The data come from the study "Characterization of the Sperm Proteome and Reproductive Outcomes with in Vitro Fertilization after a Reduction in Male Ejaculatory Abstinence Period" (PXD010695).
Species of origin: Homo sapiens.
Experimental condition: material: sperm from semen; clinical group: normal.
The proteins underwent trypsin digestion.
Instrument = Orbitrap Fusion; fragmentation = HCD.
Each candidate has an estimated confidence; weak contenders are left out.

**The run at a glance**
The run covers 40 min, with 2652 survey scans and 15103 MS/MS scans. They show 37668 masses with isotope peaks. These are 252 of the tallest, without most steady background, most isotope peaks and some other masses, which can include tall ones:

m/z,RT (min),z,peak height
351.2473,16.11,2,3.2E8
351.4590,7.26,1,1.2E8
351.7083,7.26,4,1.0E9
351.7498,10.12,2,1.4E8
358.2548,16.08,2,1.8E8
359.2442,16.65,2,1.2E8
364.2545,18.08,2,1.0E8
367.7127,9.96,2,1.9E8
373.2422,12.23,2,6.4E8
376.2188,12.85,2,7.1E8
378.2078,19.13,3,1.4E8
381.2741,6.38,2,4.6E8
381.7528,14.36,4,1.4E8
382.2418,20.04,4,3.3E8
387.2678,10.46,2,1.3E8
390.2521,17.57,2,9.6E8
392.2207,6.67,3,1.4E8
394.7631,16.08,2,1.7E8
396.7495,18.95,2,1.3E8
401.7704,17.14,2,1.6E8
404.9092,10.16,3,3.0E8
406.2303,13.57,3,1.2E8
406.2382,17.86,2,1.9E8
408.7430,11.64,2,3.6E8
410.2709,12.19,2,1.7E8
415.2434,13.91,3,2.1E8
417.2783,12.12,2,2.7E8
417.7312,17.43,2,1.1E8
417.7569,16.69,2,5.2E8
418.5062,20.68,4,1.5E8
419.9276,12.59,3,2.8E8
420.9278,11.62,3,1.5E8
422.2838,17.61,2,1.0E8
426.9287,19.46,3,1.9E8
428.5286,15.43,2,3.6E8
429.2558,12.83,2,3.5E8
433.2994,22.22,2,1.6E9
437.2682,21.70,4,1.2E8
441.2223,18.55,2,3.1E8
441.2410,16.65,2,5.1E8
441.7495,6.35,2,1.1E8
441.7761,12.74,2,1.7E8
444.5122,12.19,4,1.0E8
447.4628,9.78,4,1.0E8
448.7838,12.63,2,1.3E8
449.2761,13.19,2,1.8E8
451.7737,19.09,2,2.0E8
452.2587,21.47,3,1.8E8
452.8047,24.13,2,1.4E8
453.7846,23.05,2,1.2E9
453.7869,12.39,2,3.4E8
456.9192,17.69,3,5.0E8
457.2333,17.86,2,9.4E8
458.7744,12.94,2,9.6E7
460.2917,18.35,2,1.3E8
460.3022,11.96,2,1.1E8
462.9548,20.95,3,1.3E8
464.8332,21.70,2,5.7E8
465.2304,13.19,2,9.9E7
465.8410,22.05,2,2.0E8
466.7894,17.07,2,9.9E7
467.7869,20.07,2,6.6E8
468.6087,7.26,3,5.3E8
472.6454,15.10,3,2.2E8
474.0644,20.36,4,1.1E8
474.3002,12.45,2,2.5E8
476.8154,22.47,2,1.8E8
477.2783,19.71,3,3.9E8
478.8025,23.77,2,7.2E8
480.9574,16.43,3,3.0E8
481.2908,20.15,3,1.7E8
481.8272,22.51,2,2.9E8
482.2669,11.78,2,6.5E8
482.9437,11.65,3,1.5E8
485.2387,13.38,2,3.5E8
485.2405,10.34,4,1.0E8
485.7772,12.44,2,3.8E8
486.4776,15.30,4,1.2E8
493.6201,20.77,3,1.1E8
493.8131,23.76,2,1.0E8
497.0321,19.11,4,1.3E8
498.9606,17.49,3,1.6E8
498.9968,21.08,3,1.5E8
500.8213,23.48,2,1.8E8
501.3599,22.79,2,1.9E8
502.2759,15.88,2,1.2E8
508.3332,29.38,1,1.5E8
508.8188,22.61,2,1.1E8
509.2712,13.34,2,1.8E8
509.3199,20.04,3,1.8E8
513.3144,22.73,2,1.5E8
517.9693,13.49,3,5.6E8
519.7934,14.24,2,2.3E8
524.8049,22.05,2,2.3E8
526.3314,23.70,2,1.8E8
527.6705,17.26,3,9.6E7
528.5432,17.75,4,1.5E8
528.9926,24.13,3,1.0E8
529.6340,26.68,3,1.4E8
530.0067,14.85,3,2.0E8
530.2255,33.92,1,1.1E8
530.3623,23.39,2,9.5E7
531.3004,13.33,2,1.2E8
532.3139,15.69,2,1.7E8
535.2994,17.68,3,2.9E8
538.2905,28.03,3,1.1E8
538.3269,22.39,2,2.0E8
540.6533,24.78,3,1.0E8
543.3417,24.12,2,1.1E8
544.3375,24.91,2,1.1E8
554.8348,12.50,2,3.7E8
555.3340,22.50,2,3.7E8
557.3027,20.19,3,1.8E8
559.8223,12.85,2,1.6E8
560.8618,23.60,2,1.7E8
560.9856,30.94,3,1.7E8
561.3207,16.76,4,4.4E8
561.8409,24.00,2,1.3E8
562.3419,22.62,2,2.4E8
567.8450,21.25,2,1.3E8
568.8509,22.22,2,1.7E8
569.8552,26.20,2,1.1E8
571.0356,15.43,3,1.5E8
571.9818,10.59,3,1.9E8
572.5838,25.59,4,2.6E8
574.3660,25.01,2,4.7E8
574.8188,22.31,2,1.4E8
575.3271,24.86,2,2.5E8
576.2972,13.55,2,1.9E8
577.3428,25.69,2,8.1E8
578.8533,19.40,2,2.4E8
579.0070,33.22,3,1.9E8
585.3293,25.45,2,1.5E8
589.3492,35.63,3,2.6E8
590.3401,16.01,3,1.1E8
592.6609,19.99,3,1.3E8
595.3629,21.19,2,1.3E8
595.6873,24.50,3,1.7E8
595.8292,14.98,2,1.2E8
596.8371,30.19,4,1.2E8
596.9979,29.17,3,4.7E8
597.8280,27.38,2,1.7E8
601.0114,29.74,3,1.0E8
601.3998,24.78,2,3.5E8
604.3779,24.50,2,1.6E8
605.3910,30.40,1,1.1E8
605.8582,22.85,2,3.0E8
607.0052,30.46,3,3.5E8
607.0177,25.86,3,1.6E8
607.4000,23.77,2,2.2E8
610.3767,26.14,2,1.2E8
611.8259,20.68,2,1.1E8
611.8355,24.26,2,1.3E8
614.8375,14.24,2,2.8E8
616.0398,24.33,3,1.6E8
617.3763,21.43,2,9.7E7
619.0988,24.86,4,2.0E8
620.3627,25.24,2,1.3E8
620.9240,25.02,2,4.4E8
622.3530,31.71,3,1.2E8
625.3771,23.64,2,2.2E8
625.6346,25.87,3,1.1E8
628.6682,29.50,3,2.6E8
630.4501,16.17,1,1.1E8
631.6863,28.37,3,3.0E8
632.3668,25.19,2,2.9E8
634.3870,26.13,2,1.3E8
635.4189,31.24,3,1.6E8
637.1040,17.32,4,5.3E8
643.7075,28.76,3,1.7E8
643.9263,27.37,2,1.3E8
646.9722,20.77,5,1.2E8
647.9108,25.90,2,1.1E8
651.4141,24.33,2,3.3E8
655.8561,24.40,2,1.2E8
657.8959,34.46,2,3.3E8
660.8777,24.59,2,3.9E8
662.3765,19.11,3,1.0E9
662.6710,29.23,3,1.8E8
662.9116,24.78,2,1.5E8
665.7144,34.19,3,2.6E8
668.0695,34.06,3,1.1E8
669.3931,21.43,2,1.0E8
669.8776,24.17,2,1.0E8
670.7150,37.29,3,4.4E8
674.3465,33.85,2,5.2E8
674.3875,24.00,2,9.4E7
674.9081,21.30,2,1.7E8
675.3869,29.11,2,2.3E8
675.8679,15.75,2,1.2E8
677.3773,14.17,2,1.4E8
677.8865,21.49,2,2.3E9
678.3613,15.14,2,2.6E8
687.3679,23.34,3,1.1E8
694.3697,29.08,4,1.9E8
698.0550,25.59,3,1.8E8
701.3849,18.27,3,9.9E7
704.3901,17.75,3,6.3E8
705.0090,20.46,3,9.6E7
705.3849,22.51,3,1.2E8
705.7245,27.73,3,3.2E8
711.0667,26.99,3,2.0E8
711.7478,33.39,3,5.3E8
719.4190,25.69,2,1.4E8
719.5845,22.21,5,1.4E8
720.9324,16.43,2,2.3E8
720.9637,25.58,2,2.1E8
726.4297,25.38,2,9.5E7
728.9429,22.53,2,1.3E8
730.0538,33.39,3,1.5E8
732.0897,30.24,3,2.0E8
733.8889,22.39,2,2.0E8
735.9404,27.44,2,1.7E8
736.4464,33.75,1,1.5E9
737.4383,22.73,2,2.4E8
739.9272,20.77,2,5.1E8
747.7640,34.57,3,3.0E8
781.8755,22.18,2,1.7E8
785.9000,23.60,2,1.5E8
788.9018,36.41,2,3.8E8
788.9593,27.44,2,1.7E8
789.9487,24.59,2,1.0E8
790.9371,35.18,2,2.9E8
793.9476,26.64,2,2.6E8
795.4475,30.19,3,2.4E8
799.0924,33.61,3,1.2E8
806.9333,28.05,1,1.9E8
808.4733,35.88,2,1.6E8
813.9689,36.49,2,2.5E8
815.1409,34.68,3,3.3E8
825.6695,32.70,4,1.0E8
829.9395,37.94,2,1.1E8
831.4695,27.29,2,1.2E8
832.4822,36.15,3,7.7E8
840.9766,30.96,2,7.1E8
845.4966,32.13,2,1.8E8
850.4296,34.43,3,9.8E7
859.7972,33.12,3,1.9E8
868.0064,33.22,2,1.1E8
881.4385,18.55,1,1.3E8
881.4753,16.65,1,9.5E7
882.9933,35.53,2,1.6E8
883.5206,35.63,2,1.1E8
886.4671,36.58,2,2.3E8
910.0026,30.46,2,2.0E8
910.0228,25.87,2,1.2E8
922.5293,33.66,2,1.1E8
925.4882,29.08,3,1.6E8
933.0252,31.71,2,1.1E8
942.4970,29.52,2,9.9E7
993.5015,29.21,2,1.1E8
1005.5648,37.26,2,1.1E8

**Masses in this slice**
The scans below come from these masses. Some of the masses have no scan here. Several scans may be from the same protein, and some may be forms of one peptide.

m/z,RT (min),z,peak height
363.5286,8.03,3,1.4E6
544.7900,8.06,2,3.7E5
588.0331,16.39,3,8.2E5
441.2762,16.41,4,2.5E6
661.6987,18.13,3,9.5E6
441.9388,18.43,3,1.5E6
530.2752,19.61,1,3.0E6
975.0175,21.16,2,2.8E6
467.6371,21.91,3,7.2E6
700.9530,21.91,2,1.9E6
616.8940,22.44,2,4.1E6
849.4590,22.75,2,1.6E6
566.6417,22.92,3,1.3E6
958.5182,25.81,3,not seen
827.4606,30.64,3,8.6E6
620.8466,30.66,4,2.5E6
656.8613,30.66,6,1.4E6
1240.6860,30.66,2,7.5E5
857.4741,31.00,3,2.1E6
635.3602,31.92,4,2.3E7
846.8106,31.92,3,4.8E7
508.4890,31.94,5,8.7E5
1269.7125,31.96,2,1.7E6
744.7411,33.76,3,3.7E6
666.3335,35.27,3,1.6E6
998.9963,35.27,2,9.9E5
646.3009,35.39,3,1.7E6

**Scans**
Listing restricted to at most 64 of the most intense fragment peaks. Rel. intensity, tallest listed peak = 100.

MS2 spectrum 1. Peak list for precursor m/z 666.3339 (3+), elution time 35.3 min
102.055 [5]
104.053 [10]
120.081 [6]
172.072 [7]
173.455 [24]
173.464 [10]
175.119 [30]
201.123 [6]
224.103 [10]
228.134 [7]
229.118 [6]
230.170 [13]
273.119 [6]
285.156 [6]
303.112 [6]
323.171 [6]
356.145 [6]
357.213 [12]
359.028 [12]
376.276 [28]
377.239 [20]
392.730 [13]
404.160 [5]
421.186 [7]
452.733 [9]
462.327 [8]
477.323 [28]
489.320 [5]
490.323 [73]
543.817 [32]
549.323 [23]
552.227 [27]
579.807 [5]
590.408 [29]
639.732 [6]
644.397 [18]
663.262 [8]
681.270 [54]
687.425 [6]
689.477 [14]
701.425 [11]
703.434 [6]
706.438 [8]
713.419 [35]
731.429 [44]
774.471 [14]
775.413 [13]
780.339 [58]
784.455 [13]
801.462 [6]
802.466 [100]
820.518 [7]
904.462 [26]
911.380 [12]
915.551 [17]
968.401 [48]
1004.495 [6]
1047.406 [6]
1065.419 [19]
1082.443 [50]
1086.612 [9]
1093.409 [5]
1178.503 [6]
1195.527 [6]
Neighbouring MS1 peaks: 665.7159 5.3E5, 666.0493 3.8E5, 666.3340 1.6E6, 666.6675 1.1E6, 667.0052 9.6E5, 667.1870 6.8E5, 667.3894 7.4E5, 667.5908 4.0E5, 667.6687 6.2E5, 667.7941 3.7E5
Proposed sequence: [TMT6plex]-FIPGSALNGMVEMMDR
Estimated confidence: very high
Peak labels:
ion	m/z
Imm-E	102.055
Imm-M	104.053
Imm-F	120.081
internal-NG	172.072
y1	175.119
internal-VE-CO	201.123
internal-LN	228.134
internal-VE	229.118
whole tag	230.170
y2-NH3	273.119
internal-LNG	285.156
internal-NGM	303.112
b1	377.239
y3-NH3	404.160
y3	421.186
a2	462.327
b2	490.323
y4	552.227
b4	644.397
y5-H2O	663.262
y5	681.270
a5	703.434
b5-H2O	713.419
b5	731.429
a6	774.471
y6	780.339
b6-H2O	784.455
b6	802.466
y7	911.380
b7	915.551
y8	968.401
y9-NH3	1065.419
y9	1082.443
b9	1086.612
y10-NH3	1178.503
y10	1195.527

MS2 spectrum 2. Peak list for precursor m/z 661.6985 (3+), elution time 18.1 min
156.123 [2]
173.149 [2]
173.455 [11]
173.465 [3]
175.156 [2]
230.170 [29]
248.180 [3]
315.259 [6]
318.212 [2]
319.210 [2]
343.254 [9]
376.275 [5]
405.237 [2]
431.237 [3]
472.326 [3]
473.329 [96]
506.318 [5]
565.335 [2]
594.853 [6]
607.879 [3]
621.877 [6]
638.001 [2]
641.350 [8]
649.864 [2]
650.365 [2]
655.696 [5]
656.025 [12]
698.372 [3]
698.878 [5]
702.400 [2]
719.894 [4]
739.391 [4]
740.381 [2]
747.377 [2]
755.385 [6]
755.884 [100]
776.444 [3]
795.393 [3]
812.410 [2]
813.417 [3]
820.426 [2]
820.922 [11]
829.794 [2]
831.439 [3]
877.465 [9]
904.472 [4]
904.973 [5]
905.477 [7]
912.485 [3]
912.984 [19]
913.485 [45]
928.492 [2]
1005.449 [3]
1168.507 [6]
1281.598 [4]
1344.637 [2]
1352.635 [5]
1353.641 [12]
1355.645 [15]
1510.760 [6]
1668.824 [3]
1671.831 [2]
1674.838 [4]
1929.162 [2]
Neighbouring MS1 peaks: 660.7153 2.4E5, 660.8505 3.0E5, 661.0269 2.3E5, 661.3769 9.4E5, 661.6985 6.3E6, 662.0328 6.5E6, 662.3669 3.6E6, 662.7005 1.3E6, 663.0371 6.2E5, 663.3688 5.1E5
Proposed sequence: [TMT6plex]-LYC[Carbamidomethyl]EK[TMT6plex]ENDPK[TMT6plex]
Estimated confidence: very high
Peak labels:
ion	m/z
whole tag	230.170
a1	315.259
b1	343.254
y1	376.275
y2	473.329
b2	506.318
y6²⁺	594.853
b6²⁺	641.350
y7-H2O²⁺	650.365
p-H2O³⁺	655.696
p-NH3³⁺	656.025
b7²⁺	698.372
b7²⁺+i	698.878
y4	702.400
y8²⁺	739.391
b8-NH3²⁺	747.377
b8²⁺	755.884
b4	795.393
y9-NH3²⁺	812.410
y9²⁺	820.922
y5	831.439
b8	1510.760

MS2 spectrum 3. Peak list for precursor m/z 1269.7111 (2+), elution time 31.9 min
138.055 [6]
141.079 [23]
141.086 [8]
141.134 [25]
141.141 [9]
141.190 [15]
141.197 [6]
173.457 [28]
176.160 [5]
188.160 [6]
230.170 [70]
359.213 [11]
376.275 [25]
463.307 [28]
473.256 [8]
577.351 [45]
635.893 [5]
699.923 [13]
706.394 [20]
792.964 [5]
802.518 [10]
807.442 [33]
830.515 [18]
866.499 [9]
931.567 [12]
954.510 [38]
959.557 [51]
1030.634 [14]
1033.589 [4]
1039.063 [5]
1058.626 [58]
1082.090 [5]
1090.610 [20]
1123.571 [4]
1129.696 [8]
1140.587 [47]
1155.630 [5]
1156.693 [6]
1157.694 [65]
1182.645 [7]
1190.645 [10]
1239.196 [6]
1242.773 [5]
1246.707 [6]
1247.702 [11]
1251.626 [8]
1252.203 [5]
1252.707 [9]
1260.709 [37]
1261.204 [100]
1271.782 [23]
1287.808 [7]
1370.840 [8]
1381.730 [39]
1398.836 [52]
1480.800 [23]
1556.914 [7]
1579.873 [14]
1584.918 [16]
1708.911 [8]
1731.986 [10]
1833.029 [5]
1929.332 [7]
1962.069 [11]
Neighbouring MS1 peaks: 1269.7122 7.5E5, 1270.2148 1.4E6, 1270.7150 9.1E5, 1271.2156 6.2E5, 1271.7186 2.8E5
Proposed sequence: [TMT6plex]-ENK[TMT6plex]EVVLQWFTENSK[TMT6plex]
Estimated confidence: very high
Peak labels:
ion	m/z
whole tag	230.170
b1	359.213
y1	376.275
y2	463.307
b2	473.256
y3	577.351
b7²⁺	635.893
b8²⁺	699.923
y4	706.394
b9²⁺	792.964
a3	802.518
y5	807.442
b3	830.515
b10²⁺	866.499
a4	931.567
y6	954.510
b4	959.557
a5	1030.634
y13²⁺	1033.589
b5	1058.626
y14²⁺	1090.610
y7-NH3	1123.571
a6	1129.696
y7	1140.587
b6	1157.694
y8-NH3	1251.626
p-H2O²⁺	1260.709
p-NH3²⁺	1261.204
a8	1370.840
y9	1381.730
b8	1398.836
y10	1480.800
a9	1556.914
y11	1579.873
b9	1584.918
y12	1708.911
b10	1731.986
b11	1833.029
b12	1962.069

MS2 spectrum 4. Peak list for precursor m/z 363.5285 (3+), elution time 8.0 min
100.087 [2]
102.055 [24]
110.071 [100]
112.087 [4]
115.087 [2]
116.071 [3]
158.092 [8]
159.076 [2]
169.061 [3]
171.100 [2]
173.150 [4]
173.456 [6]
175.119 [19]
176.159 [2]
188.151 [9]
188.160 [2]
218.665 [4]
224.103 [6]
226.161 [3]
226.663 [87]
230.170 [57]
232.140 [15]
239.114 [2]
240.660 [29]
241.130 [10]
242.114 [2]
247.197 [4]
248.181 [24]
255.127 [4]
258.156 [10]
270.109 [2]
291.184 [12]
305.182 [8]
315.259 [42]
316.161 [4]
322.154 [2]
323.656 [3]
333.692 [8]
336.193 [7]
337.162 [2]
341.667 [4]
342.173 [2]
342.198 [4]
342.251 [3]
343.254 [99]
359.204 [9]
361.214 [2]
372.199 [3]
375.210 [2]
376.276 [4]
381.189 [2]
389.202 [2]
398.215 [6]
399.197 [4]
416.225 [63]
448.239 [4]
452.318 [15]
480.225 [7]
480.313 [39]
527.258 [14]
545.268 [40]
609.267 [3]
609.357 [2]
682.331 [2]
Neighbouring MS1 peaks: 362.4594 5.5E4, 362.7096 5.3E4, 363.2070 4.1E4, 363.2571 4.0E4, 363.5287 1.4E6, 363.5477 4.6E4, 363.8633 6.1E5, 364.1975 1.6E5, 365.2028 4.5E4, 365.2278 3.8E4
Proposed sequence: [TMT6plex]-LHEGTM[Oxidation]R
Estimated confidence: very high
Peak labels:
ion	m/z
Imm-E	102.055
Imm-H	110.071
Imm-R-NH3	112.087
y1-NH3	158.092
internal-GT	159.076
y1	175.119
whole tag	230.170
b2²⁺	240.660
y2-CH4SO	258.156
b3²⁺	305.182
a1	315.259
y2	322.154
b4²⁺	333.692
p-CH4SO³⁺	342.198
b1	343.254
y3-CH4SO	359.204
b5-H2O²⁺	375.210
y4-CH4SO	416.225
a2	452.318
y4	480.225
b2	480.313
y5-CH4SO	545.268
y5	609.267
b3	609.357
y6-CH4SO	682.331

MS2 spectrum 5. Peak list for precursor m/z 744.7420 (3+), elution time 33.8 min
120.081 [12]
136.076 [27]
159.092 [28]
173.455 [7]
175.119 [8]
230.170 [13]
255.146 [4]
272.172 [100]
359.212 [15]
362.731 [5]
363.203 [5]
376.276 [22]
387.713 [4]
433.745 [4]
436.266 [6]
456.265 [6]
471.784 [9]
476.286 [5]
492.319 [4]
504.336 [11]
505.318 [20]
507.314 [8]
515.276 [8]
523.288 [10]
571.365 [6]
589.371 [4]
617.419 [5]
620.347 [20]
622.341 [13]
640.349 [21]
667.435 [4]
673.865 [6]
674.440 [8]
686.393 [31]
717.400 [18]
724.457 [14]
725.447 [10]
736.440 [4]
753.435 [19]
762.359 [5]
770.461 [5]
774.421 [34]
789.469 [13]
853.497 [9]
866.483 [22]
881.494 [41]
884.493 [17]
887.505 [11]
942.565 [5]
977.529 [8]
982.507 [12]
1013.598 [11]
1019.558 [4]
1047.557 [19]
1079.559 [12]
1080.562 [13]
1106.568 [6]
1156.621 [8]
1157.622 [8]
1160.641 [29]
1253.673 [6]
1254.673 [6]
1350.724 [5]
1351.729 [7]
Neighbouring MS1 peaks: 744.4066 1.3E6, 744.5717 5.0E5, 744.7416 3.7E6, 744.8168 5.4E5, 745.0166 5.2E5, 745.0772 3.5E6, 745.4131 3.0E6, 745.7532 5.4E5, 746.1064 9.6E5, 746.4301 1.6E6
Proposed sequence: [TMT6plex]-EPPSLQPPPALLFPMDPR picked at isotope +1
Estimated confidence: very high
Peak labels:
ion	m/z
Imm-F	120.081
y1	175.119
whole tag	230.170
y2-NH3	255.146
y2	272.172
b1	359.212
internal-PPPA	363.203
b2	456.265
internal-PPPAL	476.286
internal-PPALL	492.319
internal-PPSLQ	523.288
internal-PPPALL	589.371
b4-H2O	622.341
b4	640.349
b5	753.435
y6	762.359
a6	853.497
b6	881.494
y10	1156.621
y10+i	1157.622
y11	1253.673
y11+i	1254.673
y12	1350.724
y12+i	1351.729

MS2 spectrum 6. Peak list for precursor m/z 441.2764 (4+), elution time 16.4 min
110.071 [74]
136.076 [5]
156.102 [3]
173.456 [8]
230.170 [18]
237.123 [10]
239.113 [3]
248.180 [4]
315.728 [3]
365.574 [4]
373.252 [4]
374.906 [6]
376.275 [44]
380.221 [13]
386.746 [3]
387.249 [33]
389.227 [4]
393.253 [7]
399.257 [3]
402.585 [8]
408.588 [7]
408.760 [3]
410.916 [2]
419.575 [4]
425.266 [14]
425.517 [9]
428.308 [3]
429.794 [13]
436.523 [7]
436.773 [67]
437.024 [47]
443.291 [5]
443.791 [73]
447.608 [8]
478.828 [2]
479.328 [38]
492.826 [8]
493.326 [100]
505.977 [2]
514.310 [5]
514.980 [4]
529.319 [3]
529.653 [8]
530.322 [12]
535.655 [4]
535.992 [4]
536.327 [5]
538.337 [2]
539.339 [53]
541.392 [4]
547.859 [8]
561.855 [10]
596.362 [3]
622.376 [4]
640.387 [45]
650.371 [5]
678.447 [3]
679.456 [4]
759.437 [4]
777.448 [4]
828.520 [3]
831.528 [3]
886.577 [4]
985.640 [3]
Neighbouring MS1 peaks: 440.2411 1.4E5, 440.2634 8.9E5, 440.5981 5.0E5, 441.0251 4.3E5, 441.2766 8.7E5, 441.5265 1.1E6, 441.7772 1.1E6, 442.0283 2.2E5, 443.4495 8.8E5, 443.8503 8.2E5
Proposed sequence: [TMT6plex]-GK[TMT6plex]ELVHTYK[TMT6plex]
Estimated confidence: very high
Peak labels:
ion	m/z
Imm-H	110.071
Imm-Y	136.076
whole tag	230.170
internal-HT	239.113
b6³⁺	374.906
y1	376.275
y4-H2O²⁺	380.221
b3²⁺	387.249
y4²⁺	389.227
b7³⁺	408.588
p-H2O⁴⁺	436.773
p-NH3⁴⁺	437.024
b4²⁺	443.791
b5²⁺	493.326
y2	539.339
b6²⁺	561.855
y3-H2O	622.376
y3	640.387
y4-H2O	759.437
y4	777.448
b4	886.577
b5	985.640

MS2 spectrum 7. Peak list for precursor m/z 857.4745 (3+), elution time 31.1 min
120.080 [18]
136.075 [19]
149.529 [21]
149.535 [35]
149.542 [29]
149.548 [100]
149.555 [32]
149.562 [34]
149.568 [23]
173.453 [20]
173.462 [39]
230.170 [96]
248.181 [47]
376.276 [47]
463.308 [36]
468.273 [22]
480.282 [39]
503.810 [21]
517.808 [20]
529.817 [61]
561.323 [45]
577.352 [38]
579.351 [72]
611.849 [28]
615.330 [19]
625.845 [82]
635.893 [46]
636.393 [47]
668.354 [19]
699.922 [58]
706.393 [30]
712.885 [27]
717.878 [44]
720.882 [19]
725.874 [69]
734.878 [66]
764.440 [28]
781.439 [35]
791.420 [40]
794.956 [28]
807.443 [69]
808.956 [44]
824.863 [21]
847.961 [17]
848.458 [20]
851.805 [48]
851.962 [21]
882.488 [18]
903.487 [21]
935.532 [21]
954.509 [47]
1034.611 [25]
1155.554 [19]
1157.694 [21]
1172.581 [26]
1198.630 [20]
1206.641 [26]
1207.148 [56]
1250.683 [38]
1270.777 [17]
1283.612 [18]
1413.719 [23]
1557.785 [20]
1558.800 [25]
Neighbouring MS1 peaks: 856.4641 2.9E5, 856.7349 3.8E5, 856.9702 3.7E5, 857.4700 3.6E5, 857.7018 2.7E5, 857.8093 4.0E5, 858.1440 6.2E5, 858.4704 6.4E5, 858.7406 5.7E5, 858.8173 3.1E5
Compared with scan 3, the neutral mass is about 31.99 Da heavier. Shared peaks include that scan's b7²⁺, b8²⁺, y1, y2, y3, y4, y5 and y6. Shifted by that mass, divided by the ion's charge: that scan's b9²⁺ to 808.956, b10²⁺ to 882.488, y7 to 1172.581, y9 to 1413.719.
Proposed sequence: [TMT6plex]-ENK[TMT6plex]EVVLQW[Dioxidation]FTENSK[TMT6plex]
Estimated confidence: high
Peak labels:
ion	m/z
Imm-F	120.080
whole tag	230.170
y1	376.276
y2	463.308
b4²⁺	480.282
b5²⁺	529.817
y3	577.352
b6²⁺	579.351
b7²⁺	635.893
b7²⁺+i	636.393
b8²⁺	699.922
y4	706.393
y5	807.443
b9²⁺	808.956
p-NH3³⁺	851.805
b10²⁺	882.488
y6	954.509
y7-NH3	1155.554
b6	1157.694
y7	1172.581
b7	1270.777
y8-NH3	1283.612
y9	1413.719

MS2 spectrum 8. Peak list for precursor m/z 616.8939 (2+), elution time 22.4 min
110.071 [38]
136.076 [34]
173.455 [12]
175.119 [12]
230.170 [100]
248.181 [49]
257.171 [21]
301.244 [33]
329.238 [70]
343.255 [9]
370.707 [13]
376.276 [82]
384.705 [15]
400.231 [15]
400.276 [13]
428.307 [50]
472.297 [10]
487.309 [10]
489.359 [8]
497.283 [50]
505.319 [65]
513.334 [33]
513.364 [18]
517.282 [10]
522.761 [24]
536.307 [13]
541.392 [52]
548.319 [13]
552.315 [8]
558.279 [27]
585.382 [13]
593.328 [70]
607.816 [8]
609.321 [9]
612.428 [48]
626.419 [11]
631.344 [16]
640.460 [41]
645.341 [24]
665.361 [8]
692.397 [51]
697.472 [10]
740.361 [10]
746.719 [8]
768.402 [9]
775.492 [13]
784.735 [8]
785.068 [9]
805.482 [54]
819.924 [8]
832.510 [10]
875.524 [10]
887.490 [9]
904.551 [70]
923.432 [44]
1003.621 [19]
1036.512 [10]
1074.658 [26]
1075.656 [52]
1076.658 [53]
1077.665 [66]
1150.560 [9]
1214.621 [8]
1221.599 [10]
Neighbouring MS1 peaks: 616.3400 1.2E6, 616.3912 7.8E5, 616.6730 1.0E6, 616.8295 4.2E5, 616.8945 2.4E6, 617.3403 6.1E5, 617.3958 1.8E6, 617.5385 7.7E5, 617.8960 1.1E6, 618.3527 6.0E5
Proposed sequence: [TMT6plex]-VVLVGC[Carbamidomethyl]K[TMT6plex]
Estimated confidence: very high
Peak labels:
ion	m/z
whole tag	230.170
a1	301.244
b1	329.238
y1	376.276
b2	428.307
y2	536.307
b3	541.392
y3	593.328
b4	640.460
y4	692.397
y5	805.482
y6	904.551

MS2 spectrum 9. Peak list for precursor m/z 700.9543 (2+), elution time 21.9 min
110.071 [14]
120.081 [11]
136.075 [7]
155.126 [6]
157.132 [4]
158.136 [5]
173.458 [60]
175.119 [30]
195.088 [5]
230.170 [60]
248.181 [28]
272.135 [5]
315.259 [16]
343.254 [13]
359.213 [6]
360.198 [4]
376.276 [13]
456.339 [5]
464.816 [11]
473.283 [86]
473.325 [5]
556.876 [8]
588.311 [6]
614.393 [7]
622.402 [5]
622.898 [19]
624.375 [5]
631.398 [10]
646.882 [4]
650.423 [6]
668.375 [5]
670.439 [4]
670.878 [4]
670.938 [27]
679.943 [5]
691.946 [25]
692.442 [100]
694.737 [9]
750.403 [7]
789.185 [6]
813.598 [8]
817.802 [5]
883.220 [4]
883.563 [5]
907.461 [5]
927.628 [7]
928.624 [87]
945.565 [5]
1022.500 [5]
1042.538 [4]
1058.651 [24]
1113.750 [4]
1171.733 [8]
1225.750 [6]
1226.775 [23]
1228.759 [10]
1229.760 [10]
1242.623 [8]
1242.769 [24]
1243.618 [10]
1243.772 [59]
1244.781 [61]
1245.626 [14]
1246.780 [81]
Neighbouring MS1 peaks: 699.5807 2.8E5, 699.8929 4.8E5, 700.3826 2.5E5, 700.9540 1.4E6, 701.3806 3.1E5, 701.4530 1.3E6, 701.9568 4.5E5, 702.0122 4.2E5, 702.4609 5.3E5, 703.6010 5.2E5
Proposed sequence: [TMT6plex]-ILK[TMT6plex]DIANR
Estimated confidence: very high
Peak labels:
ion	m/z
y1	175.119
whole tag	230.170
y2-NH3	272.135
a1	315.259
b1	343.254
y3	360.198
b2	456.339
b4²⁺	464.816
y4	473.283
b6²⁺	556.876
y5	588.311
p-H2O²⁺	691.946
p-NH3²⁺	692.442
b3	813.598
b4	928.624
y6	945.565
y7	1058.651

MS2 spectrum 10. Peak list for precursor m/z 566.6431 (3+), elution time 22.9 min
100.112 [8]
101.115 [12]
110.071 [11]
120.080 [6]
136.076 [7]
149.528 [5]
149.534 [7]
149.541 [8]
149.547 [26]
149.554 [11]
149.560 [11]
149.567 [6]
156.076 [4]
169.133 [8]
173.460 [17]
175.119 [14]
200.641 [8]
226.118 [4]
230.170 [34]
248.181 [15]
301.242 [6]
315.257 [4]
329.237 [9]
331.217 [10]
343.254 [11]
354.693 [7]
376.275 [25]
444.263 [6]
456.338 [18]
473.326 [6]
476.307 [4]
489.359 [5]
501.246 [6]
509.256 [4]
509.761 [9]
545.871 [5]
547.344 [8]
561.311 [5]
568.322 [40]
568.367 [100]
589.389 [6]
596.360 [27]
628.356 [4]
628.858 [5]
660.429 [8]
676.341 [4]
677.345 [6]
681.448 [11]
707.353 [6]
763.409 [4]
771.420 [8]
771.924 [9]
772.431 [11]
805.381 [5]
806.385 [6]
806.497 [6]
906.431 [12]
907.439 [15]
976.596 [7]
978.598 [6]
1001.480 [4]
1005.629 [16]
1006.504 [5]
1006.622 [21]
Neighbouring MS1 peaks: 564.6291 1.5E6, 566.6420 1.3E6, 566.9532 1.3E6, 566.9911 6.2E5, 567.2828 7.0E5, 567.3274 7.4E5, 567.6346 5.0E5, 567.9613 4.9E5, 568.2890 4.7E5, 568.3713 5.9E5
Proposed sequence: [TMT6plex]-TPPAPVTEEMLQR
Estimated confidence: high
Peak labels:
ion	m/z
y1	175.119
whole tag	230.170
b1	331.217
a4	568.367
b4	596.360
y5	676.341
y6	805.381
y7	906.431

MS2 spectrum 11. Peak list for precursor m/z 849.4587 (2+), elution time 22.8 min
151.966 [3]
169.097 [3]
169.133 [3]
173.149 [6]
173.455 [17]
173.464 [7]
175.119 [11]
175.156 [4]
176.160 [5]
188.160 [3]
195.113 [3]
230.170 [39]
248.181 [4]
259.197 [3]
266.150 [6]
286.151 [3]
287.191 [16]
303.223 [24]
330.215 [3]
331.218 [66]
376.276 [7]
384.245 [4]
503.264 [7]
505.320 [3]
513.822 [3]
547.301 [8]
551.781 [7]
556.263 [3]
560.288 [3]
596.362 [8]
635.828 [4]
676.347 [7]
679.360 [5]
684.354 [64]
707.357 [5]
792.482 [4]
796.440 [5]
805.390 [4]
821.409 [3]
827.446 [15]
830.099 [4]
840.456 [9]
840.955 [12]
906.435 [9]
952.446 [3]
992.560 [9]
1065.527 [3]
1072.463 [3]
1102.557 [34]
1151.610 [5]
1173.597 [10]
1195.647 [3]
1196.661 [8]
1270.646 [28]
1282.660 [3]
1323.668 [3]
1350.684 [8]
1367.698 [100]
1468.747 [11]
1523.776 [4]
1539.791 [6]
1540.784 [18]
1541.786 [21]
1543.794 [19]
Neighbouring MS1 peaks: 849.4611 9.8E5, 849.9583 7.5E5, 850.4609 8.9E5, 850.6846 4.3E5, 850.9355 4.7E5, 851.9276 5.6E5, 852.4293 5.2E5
The same neutral mass as scan 10, in a different charge state and at about the same time. The peaks in common include that scan's b1, b4, y1, y5, y6 and y7.
Proposed sequence: [TMT6plex]-TPPAPVTEEMLQR
Estimated confidence: very high
Peak labels:
ion	m/z
internal-PA	169.097
y1	175.119
internal-PP	195.113
whole tag	230.170
internal-PPA	266.150
y2-NH3	286.151
a1	303.223
b1	331.218
y4	547.301
y9²⁺	551.781
internal-PVTEE	556.263
b4	596.362
y11²⁺	635.828
y5	676.347
y12²⁺	684.354
b6	792.482
y6	805.390
p-H2O²⁺	840.456
p-H2O²⁺+i	840.955
y7	906.435
y9	1102.557
b9	1151.610
y10	1173.597
y11	1270.646
b10	1282.660
y12-NH3	1350.684
y12	1367.698

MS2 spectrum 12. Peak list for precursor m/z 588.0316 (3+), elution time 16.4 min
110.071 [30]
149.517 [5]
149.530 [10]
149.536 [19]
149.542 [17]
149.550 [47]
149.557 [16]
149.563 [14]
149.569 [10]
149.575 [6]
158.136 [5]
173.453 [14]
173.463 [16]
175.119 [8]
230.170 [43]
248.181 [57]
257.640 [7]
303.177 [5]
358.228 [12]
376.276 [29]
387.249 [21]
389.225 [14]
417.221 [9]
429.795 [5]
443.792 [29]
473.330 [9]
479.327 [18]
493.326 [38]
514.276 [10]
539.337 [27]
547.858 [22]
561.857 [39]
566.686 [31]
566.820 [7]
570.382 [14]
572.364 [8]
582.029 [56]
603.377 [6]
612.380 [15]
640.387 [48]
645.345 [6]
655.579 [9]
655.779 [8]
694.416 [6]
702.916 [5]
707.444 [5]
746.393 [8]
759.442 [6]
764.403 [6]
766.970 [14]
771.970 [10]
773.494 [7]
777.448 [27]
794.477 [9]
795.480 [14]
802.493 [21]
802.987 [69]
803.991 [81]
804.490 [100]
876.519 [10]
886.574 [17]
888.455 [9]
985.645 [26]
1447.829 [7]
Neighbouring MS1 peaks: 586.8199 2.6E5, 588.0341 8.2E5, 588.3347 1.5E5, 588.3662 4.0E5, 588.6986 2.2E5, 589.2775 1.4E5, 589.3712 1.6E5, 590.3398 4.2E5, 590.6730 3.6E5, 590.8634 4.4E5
Same neutral mass as scan 6, at another charge and at about the same time. Recurring here: scan 6's b5, b5²⁺, b6²⁺, y1, y2, y3, y4 and y4²⁺.
Proposed sequence: [TMT6plex]-GK[TMT6plex]ELVHTYK[TMT6plex]
Estimated confidence: very high
Peak labels:
ion	m/z
Imm-H	110.071
whole tag	230.170
y1	376.276
b3²⁺	387.249
y4²⁺	389.225
b4²⁺	443.792
b5²⁺	493.326
y2	539.337
b6²⁺	561.857
p-H2O³⁺	582.029
b7-H2O²⁺	603.377
b7²⁺	612.380
y3	640.387
y4-H2O	759.442
b3	773.494
y4	777.448
y5	876.519
b4	886.574
b5	985.645

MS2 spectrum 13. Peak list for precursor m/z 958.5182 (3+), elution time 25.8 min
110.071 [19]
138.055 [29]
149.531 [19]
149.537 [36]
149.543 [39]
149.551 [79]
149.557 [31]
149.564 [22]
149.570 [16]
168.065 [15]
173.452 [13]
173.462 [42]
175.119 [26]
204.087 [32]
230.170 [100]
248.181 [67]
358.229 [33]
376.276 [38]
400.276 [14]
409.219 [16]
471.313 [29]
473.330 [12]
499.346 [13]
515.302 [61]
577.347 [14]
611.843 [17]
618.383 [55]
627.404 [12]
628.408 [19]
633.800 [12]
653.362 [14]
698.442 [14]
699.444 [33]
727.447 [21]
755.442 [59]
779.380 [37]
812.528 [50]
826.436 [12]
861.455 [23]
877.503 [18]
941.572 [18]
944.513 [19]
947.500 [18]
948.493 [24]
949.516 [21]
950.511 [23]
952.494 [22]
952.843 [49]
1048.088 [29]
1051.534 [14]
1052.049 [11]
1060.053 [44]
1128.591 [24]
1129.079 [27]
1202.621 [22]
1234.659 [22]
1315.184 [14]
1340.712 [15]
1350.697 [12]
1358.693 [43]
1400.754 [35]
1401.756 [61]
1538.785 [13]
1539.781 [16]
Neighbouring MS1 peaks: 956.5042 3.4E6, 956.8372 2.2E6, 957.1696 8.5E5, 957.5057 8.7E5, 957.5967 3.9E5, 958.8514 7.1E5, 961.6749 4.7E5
Proposed sequence: [TMT6plex]-QLFHPEQLITGK[TMT6plex]EDAANNYAR
Estimated confidence: high
Peak labels:
ion	m/z
Imm-H	110.071
y1	175.119
whole tag	230.170
b1	358.229
y3	409.219
b2	471.313
b8²⁺	611.843
b3	618.383
a4	727.447
b4	755.442
y7	779.380
y13²⁺	826.436
p-NH3³⁺	952.843
b14²⁺	1048.088
y17-NH3²⁺	1051.534
y17²⁺	1060.053
y18²⁺	1128.591
y12	1538.785
y12+i	1539.781

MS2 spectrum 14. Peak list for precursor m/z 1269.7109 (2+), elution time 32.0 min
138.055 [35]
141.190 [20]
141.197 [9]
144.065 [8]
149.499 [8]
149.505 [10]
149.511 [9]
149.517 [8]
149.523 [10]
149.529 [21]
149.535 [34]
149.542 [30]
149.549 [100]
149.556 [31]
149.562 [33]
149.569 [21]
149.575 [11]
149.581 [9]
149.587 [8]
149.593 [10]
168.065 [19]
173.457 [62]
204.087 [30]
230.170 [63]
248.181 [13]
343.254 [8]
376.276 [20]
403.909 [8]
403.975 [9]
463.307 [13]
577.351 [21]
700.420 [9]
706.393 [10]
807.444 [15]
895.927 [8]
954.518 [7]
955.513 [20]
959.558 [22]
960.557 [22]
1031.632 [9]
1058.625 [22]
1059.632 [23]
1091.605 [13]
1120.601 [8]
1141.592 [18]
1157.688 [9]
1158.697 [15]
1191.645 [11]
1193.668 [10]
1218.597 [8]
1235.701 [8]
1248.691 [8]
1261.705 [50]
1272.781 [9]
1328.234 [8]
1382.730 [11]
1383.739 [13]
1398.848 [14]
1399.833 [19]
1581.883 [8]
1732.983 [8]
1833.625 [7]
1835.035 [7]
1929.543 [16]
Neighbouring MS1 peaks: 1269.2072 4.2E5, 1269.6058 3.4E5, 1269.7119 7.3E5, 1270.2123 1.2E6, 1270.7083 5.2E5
The same precursor as scan 3 and at about the same time. The peaks in common include scan 3's b6, b8, y1, y2, y3, y4, y5 and y6.
Proposed sequence: [TMT6plex]-ENK[TMT6plex]EVVLQWFTENSK[TMT6plex]
Estimated confidence: high
Peak labels:
ion	m/z
whole tag	230.170
y1	376.276
y2	463.307
y3	577.351
y4	706.393
y5	807.444
y6	954.518
b4	959.558
b4+i	960.557
b5	1058.625
b5+i	1059.632
b6	1157.688
b8	1398.848

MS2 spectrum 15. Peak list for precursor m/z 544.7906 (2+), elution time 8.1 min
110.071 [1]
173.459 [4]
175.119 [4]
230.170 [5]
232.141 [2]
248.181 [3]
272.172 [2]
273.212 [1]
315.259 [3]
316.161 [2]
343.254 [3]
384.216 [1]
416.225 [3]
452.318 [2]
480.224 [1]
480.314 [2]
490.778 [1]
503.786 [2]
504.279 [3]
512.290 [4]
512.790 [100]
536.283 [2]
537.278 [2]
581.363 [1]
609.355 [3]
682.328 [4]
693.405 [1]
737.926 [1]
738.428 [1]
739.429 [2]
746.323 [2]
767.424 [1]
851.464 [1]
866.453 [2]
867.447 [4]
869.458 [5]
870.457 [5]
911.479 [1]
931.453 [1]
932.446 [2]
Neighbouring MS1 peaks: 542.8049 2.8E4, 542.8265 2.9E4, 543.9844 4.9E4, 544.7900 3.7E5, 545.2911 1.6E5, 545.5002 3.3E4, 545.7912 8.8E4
The same neutral mass as scan 4, at another charge and at about the same time. Shared peaks include scan 4's b1, b2, b3, y1 and y4.
Proposed sequence: [TMT6plex]-LHEGTM[Oxidation]R
Estimated confidence: high
Peak labels:
ion	m/z
Imm-H	110.071
y1	175.119
whole tag	230.170
a1	315.259
b1	343.254
b5²⁺	384.216
y4-CH4SO	416.225
a2	452.318
y4	480.224
b2	480.314
p-CH4SO²⁺	512.790
a3	581.363
b3	609.355
y6-CH4SO	682.328
a5	739.429
y6	746.323
b5	767.424

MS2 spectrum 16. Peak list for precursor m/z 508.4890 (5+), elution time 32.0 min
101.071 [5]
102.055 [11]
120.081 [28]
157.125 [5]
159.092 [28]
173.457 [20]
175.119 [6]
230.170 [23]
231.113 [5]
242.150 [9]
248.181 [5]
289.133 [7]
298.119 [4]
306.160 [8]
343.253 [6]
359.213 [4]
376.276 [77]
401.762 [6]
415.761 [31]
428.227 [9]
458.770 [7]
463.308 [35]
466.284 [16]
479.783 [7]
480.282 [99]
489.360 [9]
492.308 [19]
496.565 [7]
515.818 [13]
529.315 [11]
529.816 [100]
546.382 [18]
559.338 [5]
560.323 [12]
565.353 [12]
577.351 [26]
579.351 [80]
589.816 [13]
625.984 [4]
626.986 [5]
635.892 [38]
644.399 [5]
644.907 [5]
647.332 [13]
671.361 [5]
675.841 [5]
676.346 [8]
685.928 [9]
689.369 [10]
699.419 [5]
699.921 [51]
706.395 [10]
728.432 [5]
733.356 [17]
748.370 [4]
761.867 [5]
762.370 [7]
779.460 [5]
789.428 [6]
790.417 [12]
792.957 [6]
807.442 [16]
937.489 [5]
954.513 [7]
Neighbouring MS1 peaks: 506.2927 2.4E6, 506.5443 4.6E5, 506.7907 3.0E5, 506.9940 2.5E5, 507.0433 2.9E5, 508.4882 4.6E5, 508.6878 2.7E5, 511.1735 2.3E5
The same neutral mass as scan 3, at another charge and at about the same time. Recurring here: scan 3's b8²⁺, b9²⁺, y1, y2, y3, y4, y5 and y6.
Proposed sequence: [TMT6plex]-ENK[TMT6plex]EVVLQWFTENSK[TMT6plex]
Estimated confidence: very high
Peak labels:
ion	m/z
Imm-Q	101.071
Imm-E	102.055
Imm-F	120.081
Imm-W	159.092
whole tag	230.170
internal-LQ	242.150
b1	359.213
y1	376.276
b3²⁺	415.761
internal-LQW	428.227
y2	463.308
b4²⁺	480.282
b5²⁺	529.816
y3-H2O	559.338
y3-NH3	560.323
y3	577.351
b6²⁺	579.351
b7²⁺	635.892
y4-NH3	689.369
b8²⁺	699.921
y4	706.395
y5-H2O	789.428
y5-NH3	790.417
b9²⁺	792.957
y5	807.442
y6-NH3	937.489
y6	954.513

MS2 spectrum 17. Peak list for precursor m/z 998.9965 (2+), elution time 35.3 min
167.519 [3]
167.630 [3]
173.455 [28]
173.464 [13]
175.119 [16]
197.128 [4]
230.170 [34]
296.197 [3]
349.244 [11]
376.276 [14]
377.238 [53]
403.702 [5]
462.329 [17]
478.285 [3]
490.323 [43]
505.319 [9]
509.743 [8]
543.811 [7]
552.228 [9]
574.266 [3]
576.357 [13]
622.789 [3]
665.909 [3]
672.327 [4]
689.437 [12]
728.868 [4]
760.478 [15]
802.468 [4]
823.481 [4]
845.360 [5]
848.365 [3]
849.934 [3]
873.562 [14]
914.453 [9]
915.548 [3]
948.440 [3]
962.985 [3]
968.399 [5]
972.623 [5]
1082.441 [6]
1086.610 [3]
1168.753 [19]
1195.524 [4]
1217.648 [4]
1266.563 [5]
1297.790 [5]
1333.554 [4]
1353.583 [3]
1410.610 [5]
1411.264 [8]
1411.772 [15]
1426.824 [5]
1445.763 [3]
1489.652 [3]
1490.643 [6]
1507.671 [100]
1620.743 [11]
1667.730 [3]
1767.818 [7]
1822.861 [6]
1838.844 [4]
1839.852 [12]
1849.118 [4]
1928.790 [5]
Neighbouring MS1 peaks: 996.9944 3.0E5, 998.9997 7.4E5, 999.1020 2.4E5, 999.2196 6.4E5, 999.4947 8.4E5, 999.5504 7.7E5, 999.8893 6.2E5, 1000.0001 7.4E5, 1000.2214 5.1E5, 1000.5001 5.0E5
The same neutral mass as scan 1, in a different charge state and at about the same time. Shared peaks include scan 1's b6, b7, b9, y1, y4, y8, y9 and y10.
Proposed sequence: [TMT6plex]-FIPGSALNGMVEMMDR
Estimated confidence: very high
Peak labels:
ion	m/z
y1	175.119
whole tag	230.170
a1	349.244
b1	377.238
a2	462.329
b2	490.323
y4	552.228
b6	802.468
b7	915.548
y8	968.399
y9	1082.441
b9	1086.610
y10	1195.524
b10	1217.648
y11	1266.563
y12	1353.583
y13	1410.610
b12	1445.763
y14-H2O	1489.652
y14-NH3	1490.643
y14	1507.671
y15	1620.743
b15	1822.861

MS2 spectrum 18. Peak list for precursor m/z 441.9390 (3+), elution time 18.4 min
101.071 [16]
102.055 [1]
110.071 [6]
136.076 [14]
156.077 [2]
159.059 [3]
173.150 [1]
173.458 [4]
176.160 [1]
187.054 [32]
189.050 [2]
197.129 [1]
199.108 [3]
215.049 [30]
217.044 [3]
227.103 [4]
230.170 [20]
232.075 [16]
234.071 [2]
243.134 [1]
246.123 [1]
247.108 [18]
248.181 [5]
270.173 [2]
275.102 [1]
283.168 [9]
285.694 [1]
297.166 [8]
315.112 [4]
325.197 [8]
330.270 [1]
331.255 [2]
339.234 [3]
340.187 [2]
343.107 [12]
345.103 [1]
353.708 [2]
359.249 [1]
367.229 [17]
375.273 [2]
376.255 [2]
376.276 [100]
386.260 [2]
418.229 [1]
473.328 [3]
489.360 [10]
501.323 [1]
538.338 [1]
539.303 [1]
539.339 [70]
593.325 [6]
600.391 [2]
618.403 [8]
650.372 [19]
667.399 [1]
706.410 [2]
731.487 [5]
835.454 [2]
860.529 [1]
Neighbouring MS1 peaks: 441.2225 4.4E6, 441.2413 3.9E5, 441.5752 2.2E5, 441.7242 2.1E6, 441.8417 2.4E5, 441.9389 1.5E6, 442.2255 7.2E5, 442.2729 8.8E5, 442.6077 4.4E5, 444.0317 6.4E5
Proposed sequence: [TMT6plex]-HPELEIK[TMT6plex]
Estimated confidence: very high
Peak labels:
ion	m/z
Imm-E	102.055
Imm-H	110.071
whole tag	230.170
b3²⁺	297.166
a1	339.234
internal-PEL	340.187
b4²⁺	353.708
y1-NH3	359.249
b1	367.229
y1	376.276
b5²⁺	418.229
y2	489.360
b3	593.325
y3-H2O	600.391
y3	618.403
b4	706.410
y4	731.487
b5	835.454
y5	860.529

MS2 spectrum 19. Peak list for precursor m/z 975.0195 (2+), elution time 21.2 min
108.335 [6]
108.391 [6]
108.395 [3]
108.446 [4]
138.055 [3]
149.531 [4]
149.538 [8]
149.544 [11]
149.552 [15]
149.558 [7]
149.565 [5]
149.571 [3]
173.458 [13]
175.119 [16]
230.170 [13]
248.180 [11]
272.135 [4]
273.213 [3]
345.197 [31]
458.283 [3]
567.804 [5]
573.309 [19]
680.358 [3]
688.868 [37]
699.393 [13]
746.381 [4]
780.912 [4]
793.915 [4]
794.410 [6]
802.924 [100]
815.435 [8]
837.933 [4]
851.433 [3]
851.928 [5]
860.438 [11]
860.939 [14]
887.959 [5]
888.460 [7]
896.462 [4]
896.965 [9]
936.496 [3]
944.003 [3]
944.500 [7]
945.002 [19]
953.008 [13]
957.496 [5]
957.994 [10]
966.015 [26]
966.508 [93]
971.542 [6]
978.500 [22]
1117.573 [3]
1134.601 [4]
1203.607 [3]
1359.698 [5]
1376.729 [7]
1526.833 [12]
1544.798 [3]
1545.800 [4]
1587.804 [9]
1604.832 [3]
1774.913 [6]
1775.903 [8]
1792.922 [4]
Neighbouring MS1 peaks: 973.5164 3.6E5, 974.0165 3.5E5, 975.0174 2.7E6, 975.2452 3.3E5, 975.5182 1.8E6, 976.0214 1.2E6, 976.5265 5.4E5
Proposed sequence: [TMT6plex]-N[Deamidated]LDIERPTYTNLNR
Estimated confidence: moderate
Peak labels:
ion	m/z
y1	175.119
whole tag	230.170
y2-NH3	272.135
b1	345.197
b2	458.283
y9²⁺	567.804
b3	573.309
y11-NH3²⁺	680.358
y11²⁺	688.868
y12²⁺	746.381
y13-H2O²⁺	793.915
y13-NH3²⁺	794.410
y13²⁺	802.924
b5	815.435
b13²⁺	887.959
b13²⁺+i	888.460
p-H2O²⁺	966.015
p-NH3²⁺	966.508
b6	971.542
y8	978.500
y9-NH3	1117.573
y9	1134.601
y11-NH3	1359.698
y11	1376.729
y13-NH3	1587.804
y13	1604.832
b13	1774.913
b13+i	1775.903

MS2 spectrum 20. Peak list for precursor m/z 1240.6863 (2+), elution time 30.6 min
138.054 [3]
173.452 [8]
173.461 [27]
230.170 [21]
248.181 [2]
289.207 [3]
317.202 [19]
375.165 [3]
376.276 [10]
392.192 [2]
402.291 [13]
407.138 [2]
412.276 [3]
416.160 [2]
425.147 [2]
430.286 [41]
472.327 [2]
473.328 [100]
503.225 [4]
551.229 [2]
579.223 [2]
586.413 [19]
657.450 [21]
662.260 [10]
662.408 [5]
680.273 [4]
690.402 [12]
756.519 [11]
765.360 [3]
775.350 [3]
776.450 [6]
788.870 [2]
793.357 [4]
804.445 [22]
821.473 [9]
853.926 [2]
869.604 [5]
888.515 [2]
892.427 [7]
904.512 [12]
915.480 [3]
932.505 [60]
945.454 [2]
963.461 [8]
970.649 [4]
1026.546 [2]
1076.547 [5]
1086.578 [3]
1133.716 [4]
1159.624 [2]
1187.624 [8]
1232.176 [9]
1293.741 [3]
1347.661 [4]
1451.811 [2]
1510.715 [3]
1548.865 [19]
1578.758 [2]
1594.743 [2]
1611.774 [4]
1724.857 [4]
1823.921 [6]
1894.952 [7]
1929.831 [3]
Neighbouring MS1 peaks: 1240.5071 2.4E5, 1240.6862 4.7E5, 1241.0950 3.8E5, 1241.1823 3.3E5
Proposed sequence: [TMT6plex]-SLPYNQPGTC[Carbamidomethyl]YTLVALPK[TMT6plex]
Estimated confidence: very high
Peak labels:
ion	m/z
whole tag	230.170
a1	289.207
b1	317.202
internal-PYN	375.165
y1	376.276
a2	402.291
internal-TC[Carbamidomethyl]Y-H2O	407.138
b2-H2O	412.276
internal-PGTC[Carbamidomethyl]	416.160
internal-TC[Carbamidomethyl]Y	425.147
b2	430.286
y2	473.328
internal-PYNQ	503.225
internal-PGTC[Carbamidomethyl]Y	579.223
y3	586.413
y4	657.450
a4	662.408
internal-PGTC[Carbamidomethyl]YT	680.273
b4	690.402
y5	756.519
a5	776.450
b5	804.445
y6	869.604
a6	904.512
b6-NH3	915.480
b6	932.505
y7	970.649
b8	1086.578
y8	1133.716
a9	1159.624
b9	1187.624
p-NH3²⁺	1232.176
y9	1293.741
b10	1347.661
y11	1451.811
b11	1510.715
y12	1548.865
b12-NH3	1594.743
b12	1611.774
b13	1724.857
b14	1823.921
b15	1894.952

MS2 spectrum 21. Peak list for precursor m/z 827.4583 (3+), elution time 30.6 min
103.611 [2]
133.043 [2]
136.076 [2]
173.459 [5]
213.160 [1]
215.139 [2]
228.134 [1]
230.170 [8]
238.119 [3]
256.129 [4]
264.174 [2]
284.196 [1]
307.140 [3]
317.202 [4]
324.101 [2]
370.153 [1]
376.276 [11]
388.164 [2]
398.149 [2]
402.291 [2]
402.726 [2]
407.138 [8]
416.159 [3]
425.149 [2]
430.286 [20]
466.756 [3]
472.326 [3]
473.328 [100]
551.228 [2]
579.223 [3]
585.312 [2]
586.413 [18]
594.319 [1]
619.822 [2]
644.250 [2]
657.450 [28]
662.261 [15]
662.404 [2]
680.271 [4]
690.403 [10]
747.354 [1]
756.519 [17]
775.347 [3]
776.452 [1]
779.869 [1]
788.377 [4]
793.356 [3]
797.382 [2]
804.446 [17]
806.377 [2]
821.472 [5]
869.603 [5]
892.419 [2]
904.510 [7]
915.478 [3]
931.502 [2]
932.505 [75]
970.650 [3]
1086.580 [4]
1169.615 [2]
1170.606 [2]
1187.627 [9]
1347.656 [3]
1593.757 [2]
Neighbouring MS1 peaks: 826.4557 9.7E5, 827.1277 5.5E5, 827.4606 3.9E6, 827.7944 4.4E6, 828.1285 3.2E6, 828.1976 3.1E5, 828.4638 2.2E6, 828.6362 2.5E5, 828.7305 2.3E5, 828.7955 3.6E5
Same neutral mass as scan 20, at another charge and at about the same time. Recurring here: that scan's b10, y1, y2, y3, y4, y5, y6 and y7.
Proposed sequence: [TMT6plex]-SLPYNQPGTC[Carbamidomethyl]YTLVALPK[TMT6plex]
Estimated confidence: very high
Peak labels:
ion	m/z
Imm-C(cam)	133.043
Imm-Y	136.076
internal-LV	213.160
internal-TL	215.139
whole tag	230.170
internal-PGT-H2O	238.119
internal-PGT	256.129
internal-LVA	284.196
b1	317.202
internal-C[Carbamidomethyl]Y	324.101
y1	376.276
a2	402.291
internal-TC[Carbamidomethyl]Y-H2O	407.138
internal-PGTC[Carbamidomethyl]	416.159
internal-TC[Carbamidomethyl]Y	425.149
b2	430.286
y2	473.328
internal-PGTC[Carbamidomethyl]Y	579.223
y3	586.413
y4	657.450
a4	662.404
internal-PGTC[Carbamidomethyl]YT	680.271
b4	690.403
y5	756.519
a5	776.452
b5	804.446
y6	869.603
a6	904.510
b6-NH3	915.478
b6	932.505
y7	970.650
b8	1086.580
b9-H2O	1169.615
b9-NH3	1170.606
b9	1187.627
b10	1347.656
b12-H2O	1593.757

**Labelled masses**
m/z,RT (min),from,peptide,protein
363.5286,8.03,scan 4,[TMT6plex]-LHEGTM[Oxidation]R,SAXO5
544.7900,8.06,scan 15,[TMT6plex]-LHEGTM[Oxidation]R,SAXO5
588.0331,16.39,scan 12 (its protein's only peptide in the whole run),[TMT6plex]-GK[TMT6plex]ELVHTYK[TMT6plex],PINLYP (rests on one peptide)
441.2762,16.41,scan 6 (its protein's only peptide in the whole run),[TMT6plex]-GK[TMT6plex]ELVHTYK[TMT6plex],PINLYP (rests on one peptide)
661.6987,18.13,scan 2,[TMT6plex]-LYC[Carbamidomethyl]EK[TMT6plex]ENDPK[TMT6plex],IARS2
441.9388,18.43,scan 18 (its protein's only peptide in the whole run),[TMT6plex]-HPELEIK[TMT6plex],IGHMBP2 (rests on one peptide)
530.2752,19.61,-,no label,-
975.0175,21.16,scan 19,[TMT6plex]-N[Deamidated]LDIERPTYTNLNR (uncertain),"TUBA1A (or a close relative), if the peptide is right"
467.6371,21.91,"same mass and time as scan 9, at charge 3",[TMT6plex]-ILK[TMT6plex]DIANR,IARS2
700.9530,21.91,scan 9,[TMT6plex]-ILK[TMT6plex]DIANR,IARS2
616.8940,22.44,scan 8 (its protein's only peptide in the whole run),[TMT6plex]-VVLVGC[Carbamidomethyl]K[TMT6plex],RND2 (rests on one peptide)
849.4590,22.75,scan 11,[TMT6plex]-TPPAPVTEEMLQR,SAXO5
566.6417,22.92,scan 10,[TMT6plex]-TPPAPVTEEMLQR,SAXO5
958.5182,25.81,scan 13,[TMT6plex]-QLFHPEQLITGK[TMT6plex]EDAANNYAR,TUBA1A (or a close relative)
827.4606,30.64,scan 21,[TMT6plex]-SLPYNQPGTC[Carbamidomethyl]YTLVALPK[TMT6plex],COPG1
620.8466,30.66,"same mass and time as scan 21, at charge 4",[TMT6plex]-SLPYNQPGTC[Carbamidomethyl]YTLVALPK[TMT6plex],COPG1
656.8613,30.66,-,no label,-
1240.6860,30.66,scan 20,[TMT6plex]-SLPYNQPGTC[Carbamidomethyl]YTLVALPK[TMT6plex],COPG1
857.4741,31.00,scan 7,[TMT6plex]-ENK[TMT6plex]EVVLQW[Dioxidation]FTENSK[TMT6plex],ANPEP
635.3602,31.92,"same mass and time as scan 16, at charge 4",[TMT6plex]-ENK[TMT6plex]EVVLQWFTENSK[TMT6plex],ANPEP
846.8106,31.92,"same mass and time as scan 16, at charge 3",[TMT6plex]-ENK[TMT6plex]EVVLQWFTENSK[TMT6plex],ANPEP
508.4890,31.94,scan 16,[TMT6plex]-ENK[TMT6plex]EVVLQWFTENSK[TMT6plex],ANPEP
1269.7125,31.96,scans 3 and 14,[TMT6plex]-ENK[TMT6plex]EVVLQWFTENSK[TMT6plex],ANPEP
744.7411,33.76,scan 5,[TMT6plex]-EPPSLQPPPALLFPMDPR picked at isotope +1,SAXO5
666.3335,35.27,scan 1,[TMT6plex]-FIPGSALNGMVEMMDR,IARS2
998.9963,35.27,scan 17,[TMT6plex]-FIPGSALNGMVEMMDR,IARS2
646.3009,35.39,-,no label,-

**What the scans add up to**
- Scans 1, 2, 9 and 17: 3 peptides of Isoleucine--tRNA ligase, mitochondrial (IARS2, Q9NSE4). These scans cover residues 131-138, 501-516 and 806-815 of its 1012 residues.
- Scans 4, 5, 10, 11 and 15: 3 peptides of Stabilizer of axonemal microtubules 5 (SAXO5, Q8NA69). These scans cover residues 34-40, 55-72 and 419-431 of its 505 residues.